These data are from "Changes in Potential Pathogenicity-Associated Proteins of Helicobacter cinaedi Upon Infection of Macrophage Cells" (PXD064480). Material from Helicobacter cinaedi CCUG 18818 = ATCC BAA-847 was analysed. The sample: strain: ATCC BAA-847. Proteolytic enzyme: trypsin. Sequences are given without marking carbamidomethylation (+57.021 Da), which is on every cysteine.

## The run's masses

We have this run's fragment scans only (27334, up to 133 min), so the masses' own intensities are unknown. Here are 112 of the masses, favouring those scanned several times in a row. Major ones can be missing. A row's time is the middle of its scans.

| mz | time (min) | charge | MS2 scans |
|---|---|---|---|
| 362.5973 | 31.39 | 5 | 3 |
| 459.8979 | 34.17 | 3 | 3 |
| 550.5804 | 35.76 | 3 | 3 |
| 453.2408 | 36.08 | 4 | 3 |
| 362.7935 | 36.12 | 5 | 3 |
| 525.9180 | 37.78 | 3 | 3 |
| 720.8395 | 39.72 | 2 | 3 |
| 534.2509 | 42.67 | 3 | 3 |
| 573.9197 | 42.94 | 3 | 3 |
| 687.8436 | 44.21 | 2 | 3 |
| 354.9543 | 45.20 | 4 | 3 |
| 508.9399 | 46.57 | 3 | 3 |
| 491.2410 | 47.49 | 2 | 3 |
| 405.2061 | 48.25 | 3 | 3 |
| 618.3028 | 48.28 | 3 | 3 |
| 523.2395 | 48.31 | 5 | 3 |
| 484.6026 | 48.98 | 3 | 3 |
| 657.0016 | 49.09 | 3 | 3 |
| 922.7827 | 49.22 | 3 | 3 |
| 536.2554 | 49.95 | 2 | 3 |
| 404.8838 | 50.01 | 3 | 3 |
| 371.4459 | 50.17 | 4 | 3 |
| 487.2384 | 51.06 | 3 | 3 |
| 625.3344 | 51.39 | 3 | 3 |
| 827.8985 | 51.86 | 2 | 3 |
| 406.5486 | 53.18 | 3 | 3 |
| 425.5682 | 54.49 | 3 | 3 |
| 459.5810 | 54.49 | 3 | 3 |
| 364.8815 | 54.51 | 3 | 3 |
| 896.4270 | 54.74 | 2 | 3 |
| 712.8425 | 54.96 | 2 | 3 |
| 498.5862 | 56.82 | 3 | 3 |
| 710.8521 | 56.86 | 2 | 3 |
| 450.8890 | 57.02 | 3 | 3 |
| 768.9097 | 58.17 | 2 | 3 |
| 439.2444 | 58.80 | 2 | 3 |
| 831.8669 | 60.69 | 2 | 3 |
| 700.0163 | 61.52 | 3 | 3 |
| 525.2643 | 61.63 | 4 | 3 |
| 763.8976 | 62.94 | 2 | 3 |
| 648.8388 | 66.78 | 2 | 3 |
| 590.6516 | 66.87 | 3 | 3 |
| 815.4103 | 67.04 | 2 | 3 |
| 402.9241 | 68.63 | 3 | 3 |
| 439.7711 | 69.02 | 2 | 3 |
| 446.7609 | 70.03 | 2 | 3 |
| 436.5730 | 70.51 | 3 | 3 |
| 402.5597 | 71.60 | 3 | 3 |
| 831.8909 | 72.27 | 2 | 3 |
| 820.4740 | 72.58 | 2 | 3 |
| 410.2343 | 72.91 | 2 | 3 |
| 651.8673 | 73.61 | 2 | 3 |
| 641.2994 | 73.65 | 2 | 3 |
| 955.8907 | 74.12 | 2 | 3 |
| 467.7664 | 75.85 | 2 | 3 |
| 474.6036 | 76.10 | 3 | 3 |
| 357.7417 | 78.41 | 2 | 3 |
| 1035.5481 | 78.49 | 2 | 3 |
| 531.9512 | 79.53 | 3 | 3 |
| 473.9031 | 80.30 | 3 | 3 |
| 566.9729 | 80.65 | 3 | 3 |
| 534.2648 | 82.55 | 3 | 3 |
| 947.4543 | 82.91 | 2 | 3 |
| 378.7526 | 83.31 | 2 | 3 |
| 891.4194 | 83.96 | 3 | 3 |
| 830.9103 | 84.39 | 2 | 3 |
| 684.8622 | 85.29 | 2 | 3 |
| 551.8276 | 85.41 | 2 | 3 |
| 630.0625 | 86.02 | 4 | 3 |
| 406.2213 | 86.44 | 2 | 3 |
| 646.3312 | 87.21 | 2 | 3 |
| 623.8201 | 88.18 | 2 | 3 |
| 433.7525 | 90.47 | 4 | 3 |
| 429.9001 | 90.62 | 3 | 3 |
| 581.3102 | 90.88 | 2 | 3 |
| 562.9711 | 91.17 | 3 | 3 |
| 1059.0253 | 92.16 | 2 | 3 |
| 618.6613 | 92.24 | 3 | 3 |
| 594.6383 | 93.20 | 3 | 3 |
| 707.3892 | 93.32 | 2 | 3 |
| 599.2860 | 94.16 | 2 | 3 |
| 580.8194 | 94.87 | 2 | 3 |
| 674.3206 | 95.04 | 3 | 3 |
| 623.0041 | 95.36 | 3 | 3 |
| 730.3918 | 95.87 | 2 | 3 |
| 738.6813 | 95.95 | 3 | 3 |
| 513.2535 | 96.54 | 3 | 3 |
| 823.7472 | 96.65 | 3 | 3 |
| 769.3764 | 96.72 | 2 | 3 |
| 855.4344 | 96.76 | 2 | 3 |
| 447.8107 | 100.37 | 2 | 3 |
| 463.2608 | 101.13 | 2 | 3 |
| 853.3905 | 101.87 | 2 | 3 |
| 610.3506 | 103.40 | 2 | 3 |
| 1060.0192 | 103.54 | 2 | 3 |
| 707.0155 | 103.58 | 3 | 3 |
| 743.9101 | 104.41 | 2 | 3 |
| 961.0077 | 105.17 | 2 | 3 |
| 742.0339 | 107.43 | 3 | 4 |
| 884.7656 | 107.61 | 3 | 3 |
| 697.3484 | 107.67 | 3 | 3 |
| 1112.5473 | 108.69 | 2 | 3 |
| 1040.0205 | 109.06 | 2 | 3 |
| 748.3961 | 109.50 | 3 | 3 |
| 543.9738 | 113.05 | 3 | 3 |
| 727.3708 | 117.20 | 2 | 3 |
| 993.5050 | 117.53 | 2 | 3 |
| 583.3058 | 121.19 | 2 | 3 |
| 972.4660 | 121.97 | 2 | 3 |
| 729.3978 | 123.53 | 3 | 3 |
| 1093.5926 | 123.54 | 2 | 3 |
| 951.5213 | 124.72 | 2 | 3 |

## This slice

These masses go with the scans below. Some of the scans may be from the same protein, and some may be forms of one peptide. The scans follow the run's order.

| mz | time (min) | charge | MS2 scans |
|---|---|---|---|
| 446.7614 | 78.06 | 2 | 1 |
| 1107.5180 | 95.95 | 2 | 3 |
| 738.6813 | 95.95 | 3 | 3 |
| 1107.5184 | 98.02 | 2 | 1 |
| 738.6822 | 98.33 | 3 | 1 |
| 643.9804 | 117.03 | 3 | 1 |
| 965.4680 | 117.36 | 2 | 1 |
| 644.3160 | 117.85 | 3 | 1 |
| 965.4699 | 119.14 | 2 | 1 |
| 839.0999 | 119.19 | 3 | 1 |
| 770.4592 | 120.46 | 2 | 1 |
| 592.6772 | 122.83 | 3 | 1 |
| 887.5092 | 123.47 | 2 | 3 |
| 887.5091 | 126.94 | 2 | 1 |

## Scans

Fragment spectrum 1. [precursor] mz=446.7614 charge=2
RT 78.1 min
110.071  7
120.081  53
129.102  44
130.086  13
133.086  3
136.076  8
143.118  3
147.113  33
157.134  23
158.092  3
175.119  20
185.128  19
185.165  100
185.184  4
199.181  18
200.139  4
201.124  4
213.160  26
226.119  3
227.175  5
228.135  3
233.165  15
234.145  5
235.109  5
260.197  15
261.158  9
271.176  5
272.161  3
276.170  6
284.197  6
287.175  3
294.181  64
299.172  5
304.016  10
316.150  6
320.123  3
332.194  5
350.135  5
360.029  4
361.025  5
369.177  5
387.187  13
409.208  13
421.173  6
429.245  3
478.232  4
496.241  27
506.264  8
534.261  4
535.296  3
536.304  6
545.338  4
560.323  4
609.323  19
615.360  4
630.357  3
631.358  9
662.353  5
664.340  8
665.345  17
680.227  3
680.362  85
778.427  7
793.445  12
Matched peaks: imm(F) = 120.081 | y1-H2O = 129.102 | y1-NH3 = 130.086 | y1 = 147.113 | internal-IA-CO = 157.134 | internal-IA = 185.128 | a2 = 185.165 | internal-LS = 201.124 | b2 = 213.160 | internal-ALS = 272.161 | y2-H2O = 276.170 | b3 = 284.197 | y2 = 294.181 | internal-LSD = 316.150 | internal-SDF = 350.135 | internal-ALSD = 387.187 | y3 = 409.208 | y4-H2O = 478.232 | y4 = 496.241 | y5 = 609.323 | y6-H2O = 662.353 | y6 = 680.362 | y7 = 793.445
Matches:
* VIALSDFK (prob. 99%)
From: Thiol peroxidase (tpx, A0AAI8MN53)

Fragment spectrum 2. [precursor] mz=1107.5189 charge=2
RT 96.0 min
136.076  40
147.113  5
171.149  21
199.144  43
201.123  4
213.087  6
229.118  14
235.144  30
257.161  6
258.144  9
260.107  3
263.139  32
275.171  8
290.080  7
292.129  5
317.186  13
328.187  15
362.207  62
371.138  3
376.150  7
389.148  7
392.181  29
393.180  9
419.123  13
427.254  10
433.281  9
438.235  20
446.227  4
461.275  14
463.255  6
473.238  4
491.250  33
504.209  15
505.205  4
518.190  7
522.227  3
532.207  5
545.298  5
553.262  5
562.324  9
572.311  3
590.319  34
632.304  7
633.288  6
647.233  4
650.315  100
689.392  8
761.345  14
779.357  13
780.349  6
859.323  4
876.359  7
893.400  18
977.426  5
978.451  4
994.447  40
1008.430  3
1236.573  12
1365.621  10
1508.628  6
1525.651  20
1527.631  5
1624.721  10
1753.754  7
Matched peaks: imm(Y) = 136.076 | y1 = 147.113 | a2 = 171.149 | b2 = 199.144 | internal-VE-CO = 201.123 | internal-PD = 213.087 | internal-VE = 229.118 | internal-VY-CO = 235.144 | y2-H2O = 257.161 | y2-NH3 = 258.144 | internal-VC = 260.107 | internal-VY = 263.139 | y2 = 275.171 | internal-CE = 290.080 | internal-YQ = 292.129 | internal-VEV = 328.187 | b3 = 362.207 | internal-EVC-H2O = 371.138 | internal-PDY = 376.150 | internal-EVC = 389.148 | internal-YVE = 392.181 | internal-CEE = 419.123 | a4 = 433.281 | y3 = 438.235 | b4 = 461.275 | internal-VYVE = 491.250 | internal-PDYQ = 504.209 | internal-EVCE = 518.190 | internal-CEEI = 532.207 | y4 = 553.262 | a5 = 562.324 | b5-H2O = 572.311 | b5 = 590.319 | y5-H2O = 632.304 | y5-NH3 = 633.288 | y5 = 650.315 | b6 = 689.392 | y6-H2O = 761.345 | y6 = 779.357 | y7 = 893.400 | y8-NH3 = 977.426 | b8 = 978.451 | y8 = 994.447 | y10 = 1236.573 | y11 = 1365.621 | y12-NH3 = 1508.628 | y12 = 1525.651 | y13 = 1624.721 | y14 = 1753.754
Matches:
* VVYVEVCEEITNEPDYQK (prob. 99%)
From: Thiol peroxidase (tpx, A0AAI8MN53)

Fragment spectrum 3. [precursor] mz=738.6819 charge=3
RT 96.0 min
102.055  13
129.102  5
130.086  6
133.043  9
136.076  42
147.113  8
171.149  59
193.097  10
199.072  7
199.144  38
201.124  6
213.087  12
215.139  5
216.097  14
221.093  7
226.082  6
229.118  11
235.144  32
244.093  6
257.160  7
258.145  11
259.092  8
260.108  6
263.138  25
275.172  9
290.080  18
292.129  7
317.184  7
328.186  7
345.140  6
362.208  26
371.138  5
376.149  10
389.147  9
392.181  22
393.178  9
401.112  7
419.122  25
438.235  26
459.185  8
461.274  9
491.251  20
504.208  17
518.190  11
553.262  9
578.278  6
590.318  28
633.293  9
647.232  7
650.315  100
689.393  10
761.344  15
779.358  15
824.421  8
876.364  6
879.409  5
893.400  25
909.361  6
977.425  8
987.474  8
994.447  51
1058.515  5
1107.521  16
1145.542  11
Same neutral mass as scan 2, at another charge and at about the same time. The peaks in common include that scan's y1, y2, y3, y4, y5, y6, y7 and y8.
Matched peaks: imm(E) = 102.055 | y1-H2O = 129.102 | y1-NH3 = 130.086 | imm(C(cam)) = 133.043 | imm(Y) = 136.076 | y1 = 147.113 | a2 = 171.149 | b2 = 199.144 | internal-VE-CO = 201.124 | internal-PD = 213.087 | internal-IT = 215.139 | internal-TN = 216.097 | internal-NE-H2O = 226.082 | internal-VE = 229.118 | internal-VY-CO = 235.144 | internal-NE = 244.093 | y2-H2O = 257.160 | y2-NH3 = 258.145 | internal-EE = 259.092 | internal-VC = 260.108 | internal-VY = 263.138 | y2 = 275.172 | internal-CE = 290.080 | internal-YQ = 292.129 | internal-VEV = 328.186 | internal-TNE = 345.140 | b3 = 362.208 | internal-EVC-H2O = 371.138 | internal-PDY = 376.149 | internal-EVC = 389.147 | internal-YVE = 392.181 | internal-CEE-H2O = 401.112 | internal-CEE = 419.122 | y3 = 438.235 | b4 = 461.274 | internal-VYVE = 491.251 | internal-PDYQ = 504.208 | internal-EVCE = 518.190 | y4 = 553.262 | b5 = 590.318 | y5-NH3 = 633.293 | y5 = 650.315 | b6 = 689.393 | y6-H2O = 761.344 | y6 = 779.358 | y7 = 893.400 | y8-NH3 = 977.425 | y8 = 994.447 | precursor^2 = 1107.521
Matches:
* VVYVEVCEEITNEPDYQK (prob. 99%)
From: Thiol peroxidase (tpx, A0AAI8MN53)

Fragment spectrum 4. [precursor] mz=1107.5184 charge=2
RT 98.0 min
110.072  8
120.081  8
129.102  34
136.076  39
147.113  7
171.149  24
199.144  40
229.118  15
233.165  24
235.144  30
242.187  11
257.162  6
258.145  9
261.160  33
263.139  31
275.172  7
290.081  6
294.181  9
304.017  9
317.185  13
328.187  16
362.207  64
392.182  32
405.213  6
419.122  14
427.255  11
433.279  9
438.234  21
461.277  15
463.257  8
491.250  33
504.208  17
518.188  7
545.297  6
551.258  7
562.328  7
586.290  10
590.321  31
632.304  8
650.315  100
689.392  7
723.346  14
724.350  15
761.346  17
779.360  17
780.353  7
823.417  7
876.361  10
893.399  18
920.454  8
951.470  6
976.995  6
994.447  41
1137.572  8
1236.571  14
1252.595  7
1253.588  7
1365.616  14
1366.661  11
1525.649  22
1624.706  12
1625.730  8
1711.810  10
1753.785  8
Same precursor as scan 2, but 2 min later. Recurring here: that scan's y5, y6, y7, y8, y10, y11, y12 and y13.
Matched peaks: y1-H2O = 129.102 | imm(Y) = 136.076 | y1 = 147.113 | a2 = 171.149 | b2 = 199.144 | internal-VE = 229.118 | internal-VY-CO = 235.144 | y2-H2O = 257.162 | y2-NH3 = 258.145 | internal-VY = 263.139 | y2 = 275.172 | internal-CE = 290.081 | internal-VEV = 328.187 | b3 = 362.207 | internal-YVE = 392.182 | internal-CEE = 419.122 | a4 = 433.279 | y3 = 438.234 | b4 = 461.277 | internal-VYVE = 491.250 | internal-PDYQ = 504.208 | internal-EVCE = 518.188 | a5 = 562.328 | b5 = 590.321 | y5-H2O = 632.304 | y5 = 650.315 | b6 = 689.392 | y6-H2O = 761.346 | y6 = 779.360 | y7 = 893.399 | y8 = 994.447 | y10 = 1236.571 | y11 = 1365.616 | y12 = 1525.649 | y13 = 1624.706
Matches:
* VVYVEVCEEITNEPDYQK (prob. 99%)
From: Thiol peroxidase (tpx, A0AAI8MN53)

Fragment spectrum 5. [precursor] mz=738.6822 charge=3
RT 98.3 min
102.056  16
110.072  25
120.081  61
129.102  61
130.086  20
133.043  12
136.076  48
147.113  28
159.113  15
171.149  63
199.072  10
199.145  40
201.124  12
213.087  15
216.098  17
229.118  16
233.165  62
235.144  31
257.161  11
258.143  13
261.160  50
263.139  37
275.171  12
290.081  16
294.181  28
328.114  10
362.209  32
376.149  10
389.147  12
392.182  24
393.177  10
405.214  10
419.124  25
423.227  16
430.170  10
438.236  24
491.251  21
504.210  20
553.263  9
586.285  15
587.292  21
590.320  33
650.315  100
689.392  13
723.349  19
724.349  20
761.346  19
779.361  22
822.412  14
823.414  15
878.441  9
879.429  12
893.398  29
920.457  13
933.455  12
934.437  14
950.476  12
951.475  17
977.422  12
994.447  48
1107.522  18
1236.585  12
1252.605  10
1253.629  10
Same precursor as scan 3, but 2 min later. The peaks in common include scan 3's y1, y2, y3, y4, y5, y6, y7 and y8.
Matched peaks: imm(E) = 102.056 | y1-H2O = 129.102 | y1-NH3 = 130.086 | imm(C(cam)) = 133.043 | imm(Y) = 136.076 | y1 = 147.113 | a2 = 171.149 | b2 = 199.145 | internal-VE-CO = 201.124 | internal-PD = 213.087 | internal-TN = 216.098 | internal-VE = 229.118 | internal-VY-CO = 235.144 | y2-H2O = 257.161 | y2-NH3 = 258.143 | internal-VY = 263.139 | y2 = 275.171 | internal-CE = 290.081 | b3 = 362.209 | internal-PDY = 376.149 | internal-EVC = 389.147 | internal-YVE = 392.182 | internal-CEE = 419.124 | y3 = 438.236 | internal-VYVE = 491.251 | internal-PDYQ = 504.210 | y4 = 553.263 | b5 = 590.320 | y5 = 650.315 | b6 = 689.392 | y6-H2O = 761.346 | y6 = 779.361 | y7 = 893.398 | y8-NH3 = 977.422 | y8 = 994.447 | b9 = 1107.522 | y10 = 1236.585
Matches:
* VVYVEVCEEITNEPDYQK (prob. 99%)
From: Thiol peroxidase (tpx, A0AAI8MN53)

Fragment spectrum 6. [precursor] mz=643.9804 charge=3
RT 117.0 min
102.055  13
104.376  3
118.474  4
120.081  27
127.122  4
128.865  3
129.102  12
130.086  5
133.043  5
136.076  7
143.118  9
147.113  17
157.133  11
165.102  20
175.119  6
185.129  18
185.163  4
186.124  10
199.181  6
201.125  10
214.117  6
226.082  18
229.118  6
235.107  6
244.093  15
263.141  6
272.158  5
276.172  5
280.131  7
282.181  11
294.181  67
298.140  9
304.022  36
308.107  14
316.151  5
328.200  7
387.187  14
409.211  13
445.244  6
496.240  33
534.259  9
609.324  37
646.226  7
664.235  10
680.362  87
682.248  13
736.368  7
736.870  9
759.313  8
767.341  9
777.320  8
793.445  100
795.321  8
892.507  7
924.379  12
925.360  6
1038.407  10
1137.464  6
Against scan 1, the neutral mass is about 1037.41 Da heavier. The peaks in common include that scan's y1, y2, y3, y4, y5, y6 and y7.
Matched peaks: imm(E) = 102.055 | imm(F) = 120.081 | y1-H2O = 129.102 | y1-NH3 = 130.086 | imm(C(cam)) = 133.043 | y1 = 147.113 | internal-IA-CO = 157.133 | internal-IA = 185.129 | internal-NV-CO = 186.124 | internal-LS = 201.125 | internal-NV = 214.117 | internal-EN-H2O = 226.082 | internal-EN = 244.093 | internal-ALS = 272.158 | y2-H2O = 276.172 | y2 = 294.181 | internal-LSD-H2O = 298.140 | b2 = 308.107 | internal-LSD = 316.151 | internal-ALSD = 387.187 | y3 = 409.211 | y4 = 496.240 | y5 = 609.324 | b6-H2O = 664.235 | y6 = 680.362 | b6 = 682.248 | b7-H2O = 777.320 | y7 = 793.445 | y8 = 892.507 | b8 = 924.379 | b9 = 1038.407
Matches:
* FCSTEGIENVIALSDFK (prob. 99%)
From: Thiol peroxidase (tpx, A0AAI8MN53)

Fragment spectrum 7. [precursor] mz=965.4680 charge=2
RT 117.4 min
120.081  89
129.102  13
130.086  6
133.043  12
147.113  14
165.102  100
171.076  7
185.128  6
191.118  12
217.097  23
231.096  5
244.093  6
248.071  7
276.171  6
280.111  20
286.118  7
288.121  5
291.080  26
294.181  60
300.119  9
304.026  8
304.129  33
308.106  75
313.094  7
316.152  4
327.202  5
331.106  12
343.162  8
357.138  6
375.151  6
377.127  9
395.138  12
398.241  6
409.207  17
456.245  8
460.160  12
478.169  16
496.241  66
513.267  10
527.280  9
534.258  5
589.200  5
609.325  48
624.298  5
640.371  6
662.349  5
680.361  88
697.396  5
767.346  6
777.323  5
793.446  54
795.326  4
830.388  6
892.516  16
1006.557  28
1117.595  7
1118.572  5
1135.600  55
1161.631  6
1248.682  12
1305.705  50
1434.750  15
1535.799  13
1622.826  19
The same neutral mass as scan 6, in a different charge state and at about the same time. The peaks in common include that scan's y1, y2, y3, y4, y5, y6, y7 and y8.
Matched peaks: imm(F) = 120.081 | y1-H2O = 129.102 | y1-NH3 = 130.086 | imm(C(cam)) = 133.043 | y1 = 147.113 | internal-IA = 185.128 | internal-TE = 231.096 | internal-EN = 244.093 | internal-CS = 248.071 | y2-H2O = 276.171 | a2 = 280.111 | internal-TEG = 288.121 | y2 = 294.181 | b2 = 308.106 | internal-LSD = 316.152 | internal-NVI = 327.202 | internal-ENV = 343.162 | internal-STEG = 375.151 | b3-H2O = 377.127 | b3 = 395.138 | internal-NVIA = 398.241 | y3 = 409.207 | internal-IENV = 456.245 | y4 = 496.241 | y5 = 609.325 | y6-H2O = 662.349 | y6 = 680.361 | b7-H2O = 777.323 | y7 = 793.446 | b7 = 795.326 | y8 = 892.516 | y9 = 1006.557 | y10-H2O = 1117.595 | y10-NH3 = 1118.572 | y10 = 1135.600 | y11 = 1248.682 | y12 = 1305.705 | y13 = 1434.750 | y14 = 1535.799 | y15 = 1622.826
Matches:
* FCSTEGIENVIALSDFK (prob. 99%)
From: Thiol peroxidase (tpx, A0AAI8MN53)

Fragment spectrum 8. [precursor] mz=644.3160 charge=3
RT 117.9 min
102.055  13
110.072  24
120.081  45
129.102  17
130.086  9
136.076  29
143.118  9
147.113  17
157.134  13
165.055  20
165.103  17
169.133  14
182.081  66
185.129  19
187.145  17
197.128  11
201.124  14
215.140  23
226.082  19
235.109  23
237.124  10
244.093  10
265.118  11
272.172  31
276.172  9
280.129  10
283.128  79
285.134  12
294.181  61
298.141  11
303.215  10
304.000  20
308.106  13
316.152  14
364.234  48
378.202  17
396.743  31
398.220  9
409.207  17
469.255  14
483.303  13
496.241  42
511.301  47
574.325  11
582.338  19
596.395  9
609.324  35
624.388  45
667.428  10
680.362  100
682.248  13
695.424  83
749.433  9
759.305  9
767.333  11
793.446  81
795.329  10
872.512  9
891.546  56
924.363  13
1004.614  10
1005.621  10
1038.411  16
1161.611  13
Matched peaks: imm(E) = 102.055 | imm(F) = 120.081 | y1-H2O = 129.102 | y1-NH3 = 130.086 | y1 = 147.113 | y2-H2O = 276.172 | y2 = 294.181 | internal-LSD-H2O = 298.141 | b2 = 308.106 | internal-LSD = 316.152 | y3 = 409.207 | y4 = 496.241 | y5 = 609.324 | y6 = 680.362 | b6 = 682.248 | y7 = 793.446 | b7 = 795.329 | b9 = 1038.411
Matches:
* FCSTEGIENVIALSDFK with an M+1 precursor (prob. 99%)
From: Thiol peroxidase (tpx, A0AAI8MN53)

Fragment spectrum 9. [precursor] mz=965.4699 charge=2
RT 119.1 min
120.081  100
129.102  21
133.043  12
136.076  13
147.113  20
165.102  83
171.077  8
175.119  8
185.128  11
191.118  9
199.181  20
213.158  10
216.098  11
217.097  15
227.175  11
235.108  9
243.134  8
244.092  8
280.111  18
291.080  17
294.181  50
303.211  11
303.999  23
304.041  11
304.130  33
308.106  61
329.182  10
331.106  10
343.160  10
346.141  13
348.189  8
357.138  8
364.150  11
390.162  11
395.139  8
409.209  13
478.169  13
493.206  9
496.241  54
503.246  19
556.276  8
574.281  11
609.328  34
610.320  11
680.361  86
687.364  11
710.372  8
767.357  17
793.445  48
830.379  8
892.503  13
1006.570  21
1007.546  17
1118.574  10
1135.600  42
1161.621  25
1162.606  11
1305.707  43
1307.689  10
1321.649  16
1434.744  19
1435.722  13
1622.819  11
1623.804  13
The same precursor as scan 7, but 2 min later. Recurring here: scan 7's y4, y5, y6, y7, y10, y12, y13 and y15.
Matched peaks: imm(F) = 120.081 | y1-H2O = 129.102 | imm(C(cam)) = 133.043 | y1 = 147.113 | internal-IA = 185.128 | internal-VI = 213.158 | internal-EN-CO = 216.098 | internal-IE = 243.134 | internal-EN = 244.092 | a2 = 280.111 | y2 = 294.181 | b2 = 308.106 | internal-ENV = 343.160 | b3 = 395.139 | y3 = 409.209 | y4 = 496.241 | y5 = 609.328 | y6 = 680.361 | y7 = 793.445 | y10-NH3 = 1118.574 | y10 = 1135.600 | y12 = 1305.707 | y13 = 1434.744 | y15 = 1622.819
Matches:
* FCSTEGIENVIALSDFK (prob. 99%)
From: Thiol peroxidase (tpx, A0AAI8MN53)

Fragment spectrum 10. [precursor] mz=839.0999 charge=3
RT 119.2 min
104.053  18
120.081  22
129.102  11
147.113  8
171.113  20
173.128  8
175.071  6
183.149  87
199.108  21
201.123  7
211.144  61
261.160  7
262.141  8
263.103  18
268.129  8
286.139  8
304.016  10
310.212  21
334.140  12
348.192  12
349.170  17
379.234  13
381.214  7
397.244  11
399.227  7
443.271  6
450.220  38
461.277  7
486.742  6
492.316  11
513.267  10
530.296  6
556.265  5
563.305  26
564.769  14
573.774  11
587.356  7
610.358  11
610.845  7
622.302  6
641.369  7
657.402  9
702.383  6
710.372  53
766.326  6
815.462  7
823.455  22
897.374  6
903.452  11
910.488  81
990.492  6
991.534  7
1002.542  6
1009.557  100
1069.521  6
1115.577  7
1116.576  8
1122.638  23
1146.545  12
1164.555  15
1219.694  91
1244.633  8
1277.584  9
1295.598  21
Matched peaks: none made
Matches: unknown

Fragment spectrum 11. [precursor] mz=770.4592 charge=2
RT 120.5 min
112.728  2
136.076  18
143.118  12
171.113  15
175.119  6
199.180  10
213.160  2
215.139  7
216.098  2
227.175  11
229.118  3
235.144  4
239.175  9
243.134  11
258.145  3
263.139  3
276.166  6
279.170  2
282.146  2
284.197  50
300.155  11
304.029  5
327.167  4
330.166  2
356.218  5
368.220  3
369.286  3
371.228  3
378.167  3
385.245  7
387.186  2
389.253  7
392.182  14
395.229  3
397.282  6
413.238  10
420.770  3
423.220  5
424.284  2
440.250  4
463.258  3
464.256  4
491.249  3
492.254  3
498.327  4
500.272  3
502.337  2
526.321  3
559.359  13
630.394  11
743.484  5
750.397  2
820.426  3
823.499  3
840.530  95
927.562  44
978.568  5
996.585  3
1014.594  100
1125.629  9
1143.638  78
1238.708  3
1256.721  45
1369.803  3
Matched peaks: a2 = 143.118 | b2 = 171.113 | y1 = 175.119 | internal-LI-CO = 199.180 | internal-LT = 215.139 | internal-LI = 227.175 | internal-LE = 243.134 | y2 = 276.166 | b3 = 284.197 | internal-LES = 330.166 | internal-ILE = 356.218 | a4 = 369.286 | internal-GLLT = 385.245 | y3 = 389.253 | b4 = 397.282 | y8^2 = 420.770 | a5 = 498.327 | y4 = 502.337 | b5 = 526.321 | y5 = 559.359 | y6 = 630.394 | y7 = 743.484 | y8-NH3 = 823.499 | y8 = 840.530 | y9 = 927.562 | y10-H2O = 996.585 | y10 = 1014.594 | y11-H2O = 1125.629 | y11 = 1143.638 | y12-H2O = 1238.708 | y12 = 1256.721 | y13 = 1369.803
Matches:
* GLILESSPLAGLLTR (prob. 99%)
From: Thiol peroxidase (tpx, A0AAI8MN53)

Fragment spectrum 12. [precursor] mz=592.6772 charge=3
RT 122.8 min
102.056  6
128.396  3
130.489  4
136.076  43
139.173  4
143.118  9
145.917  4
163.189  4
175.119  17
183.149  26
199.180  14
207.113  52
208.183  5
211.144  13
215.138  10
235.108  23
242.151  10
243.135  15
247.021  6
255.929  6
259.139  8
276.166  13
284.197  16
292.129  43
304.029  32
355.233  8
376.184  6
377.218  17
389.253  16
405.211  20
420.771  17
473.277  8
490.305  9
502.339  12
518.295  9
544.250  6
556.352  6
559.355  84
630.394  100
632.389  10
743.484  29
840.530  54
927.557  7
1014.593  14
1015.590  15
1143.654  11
Matched peaks: imm(E) = 102.056 | imm(Y) = 136.076 | y1 = 175.119 | internal-PL-CO = 183.149 | a2 = 207.113 | internal-PL = 211.144 | internal-LT = 215.138 | b2 = 235.108 | internal-LAG = 242.151 | internal-LE = 243.135 | y2-NH3 = 259.139 | y2 = 276.166 | internal-GLI = 284.197 | b3 = 292.129 | internal-LAGL = 355.233 | a4 = 377.218 | y3 = 389.253 | b4 = 405.211 | y8^2 = 420.771 | a5 = 490.305 | y4 = 502.339 | b5 = 518.295 | y5 = 559.355 | y6 = 630.394 | y7 = 743.484 | y8 = 840.530 | y9 = 927.557 | y10 = 1014.593 | y10 isotope = 1015.590 | y11 = 1143.654
Matches:
* AYGLILESSPLAGLLTR with an M+2 precursor (prob. 99%)
From: Thiol peroxidase (tpx, A0AAI8MN53)

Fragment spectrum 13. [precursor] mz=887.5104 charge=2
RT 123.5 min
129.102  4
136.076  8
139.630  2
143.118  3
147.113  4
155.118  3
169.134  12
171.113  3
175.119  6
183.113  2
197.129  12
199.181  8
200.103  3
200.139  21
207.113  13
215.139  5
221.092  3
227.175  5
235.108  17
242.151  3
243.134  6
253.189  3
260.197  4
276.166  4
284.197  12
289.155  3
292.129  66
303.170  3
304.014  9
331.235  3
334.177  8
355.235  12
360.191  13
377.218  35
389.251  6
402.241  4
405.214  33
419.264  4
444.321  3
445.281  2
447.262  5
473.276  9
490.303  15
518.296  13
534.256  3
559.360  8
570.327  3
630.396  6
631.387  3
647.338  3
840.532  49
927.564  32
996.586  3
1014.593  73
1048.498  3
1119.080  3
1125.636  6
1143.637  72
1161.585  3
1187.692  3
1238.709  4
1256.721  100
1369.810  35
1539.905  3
Against scan 11, the neutral mass is about 234.10 Da heavier. Shared peaks include that scan's y5, y6, y8, y9, y10, y11, y12 and y13. Shifted by that mass: that scan's b2 to 405.214 (b4 here), b3 to 518.296 (b5 here), b4 to 631.387 (b6 here).
Matched peaks: imm(Y) = 136.076 | internal-GL-CO = 143.118 | internal-GL = 171.113 | y1 = 175.119 | internal-LT-H2O = 197.129 | internal-LI-CO = 199.181 | a2 = 207.113 | internal-LT = 215.139 | internal-YG = 221.092 | internal-LI = 227.175 | b2 = 235.108 | internal-LAG = 242.151 | internal-LE = 243.134 | y2 = 276.166 | internal-GLI = 284.197 | b3 = 292.129 | internal-YGL = 334.177 | internal-LAGL = 355.235 | a4 = 377.218 | y3 = 389.251 | b4 = 405.214 | internal-YGLI = 447.262 | a5 = 490.303 | b5 = 518.296 | y5 = 559.360 | y6 = 630.396 | b6 = 631.387 | y8 = 840.532 | y9 = 927.564 | y10-H2O = 996.586 | y10 = 1014.593 | y11-H2O = 1125.636 | y11 = 1143.637 | y12-H2O = 1238.709 | y12 = 1256.721 | y13 = 1369.810 | y15 = 1539.905
Matches:
* AYGLILESSPLAGLLTR (prob. 99%)
From: Thiol peroxidase (tpx, A0AAI8MN53)

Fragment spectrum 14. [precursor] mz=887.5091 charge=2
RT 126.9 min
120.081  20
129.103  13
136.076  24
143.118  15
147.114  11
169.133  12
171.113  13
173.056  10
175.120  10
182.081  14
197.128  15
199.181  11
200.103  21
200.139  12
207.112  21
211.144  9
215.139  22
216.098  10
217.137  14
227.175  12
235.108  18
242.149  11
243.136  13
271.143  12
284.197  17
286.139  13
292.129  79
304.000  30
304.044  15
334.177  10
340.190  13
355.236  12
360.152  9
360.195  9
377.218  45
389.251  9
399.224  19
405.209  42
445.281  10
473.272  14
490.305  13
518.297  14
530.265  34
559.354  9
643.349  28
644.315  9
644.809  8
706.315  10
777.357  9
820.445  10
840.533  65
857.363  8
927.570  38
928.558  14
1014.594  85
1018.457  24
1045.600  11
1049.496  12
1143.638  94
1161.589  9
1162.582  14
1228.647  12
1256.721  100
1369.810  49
Same precursor as scan 13, but 3 min later. The peaks in common include that scan's y3, y5, y8, y9, y10, y11, y12 and y13.
Matched peaks: imm(Y) = 136.076 | internal-GL-CO = 143.118 | internal-GL = 171.113 | y1 = 175.120 | internal-LT-H2O = 197.128 | internal-LI-CO = 199.181 | a2 = 207.112 | internal-PL = 211.144 | internal-LT = 215.139 | internal-LI = 227.175 | b2 = 235.108 | internal-LAG = 242.149 | internal-LE = 243.136 | internal-GLI = 284.197 | b3 = 292.129 | internal-YGL = 334.177 | internal-LAGL = 355.236 | a4 = 377.218 | y3 = 389.251 | b4 = 405.209 | a5 = 490.305 | b5 = 518.297 | y5 = 559.354 | y8 = 840.533 | y9 = 927.570 | y10 = 1014.594 | y11 = 1143.638 | y12 = 1256.721 | y13 = 1369.810
Matches:
* AYGLILESSPLAGLLTR (prob. 99%)
From: Thiol peroxidase (tpx, A0AAI8MN53)

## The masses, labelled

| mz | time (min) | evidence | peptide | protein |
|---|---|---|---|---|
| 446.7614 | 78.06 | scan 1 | VIALSDFK | tpx |
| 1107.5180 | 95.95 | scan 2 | VVYVEVCEEITNEPDYQK | tpx |
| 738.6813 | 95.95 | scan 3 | VVYVEVCEEITNEPDYQK | tpx |
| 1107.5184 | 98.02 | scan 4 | VVYVEVCEEITNEPDYQK | tpx |
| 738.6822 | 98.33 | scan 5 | VVYVEVCEEITNEPDYQK | tpx |
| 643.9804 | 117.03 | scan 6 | FCSTEGIENVIALSDFK | tpx |
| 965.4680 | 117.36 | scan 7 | FCSTEGIENVIALSDFK | tpx |
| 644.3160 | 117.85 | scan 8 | FCSTEGIENVIALSDFK with an M+1 precursor | tpx |
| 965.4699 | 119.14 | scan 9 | FCSTEGIENVIALSDFK | tpx |
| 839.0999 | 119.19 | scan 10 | unknown | - |
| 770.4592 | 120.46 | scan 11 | GLILESSPLAGLLTR | tpx |
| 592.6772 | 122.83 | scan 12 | AYGLILESSPLAGLLTR with an M+2 precursor | tpx |
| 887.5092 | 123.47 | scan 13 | AYGLILESSPLAGLLTR | tpx |
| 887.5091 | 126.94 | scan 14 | AYGLILESSPLAGLLTR | tpx |

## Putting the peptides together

- Scans 1, 2, 3, 4, 5, 6, 7, 8, 9, 11, 12, 13 and 14: 5 peptides of Thiol peroxidase (tpx, A0AAI8MN53). These scans cover residues 92-108, 115-131 and 142-159 of its 165 residues.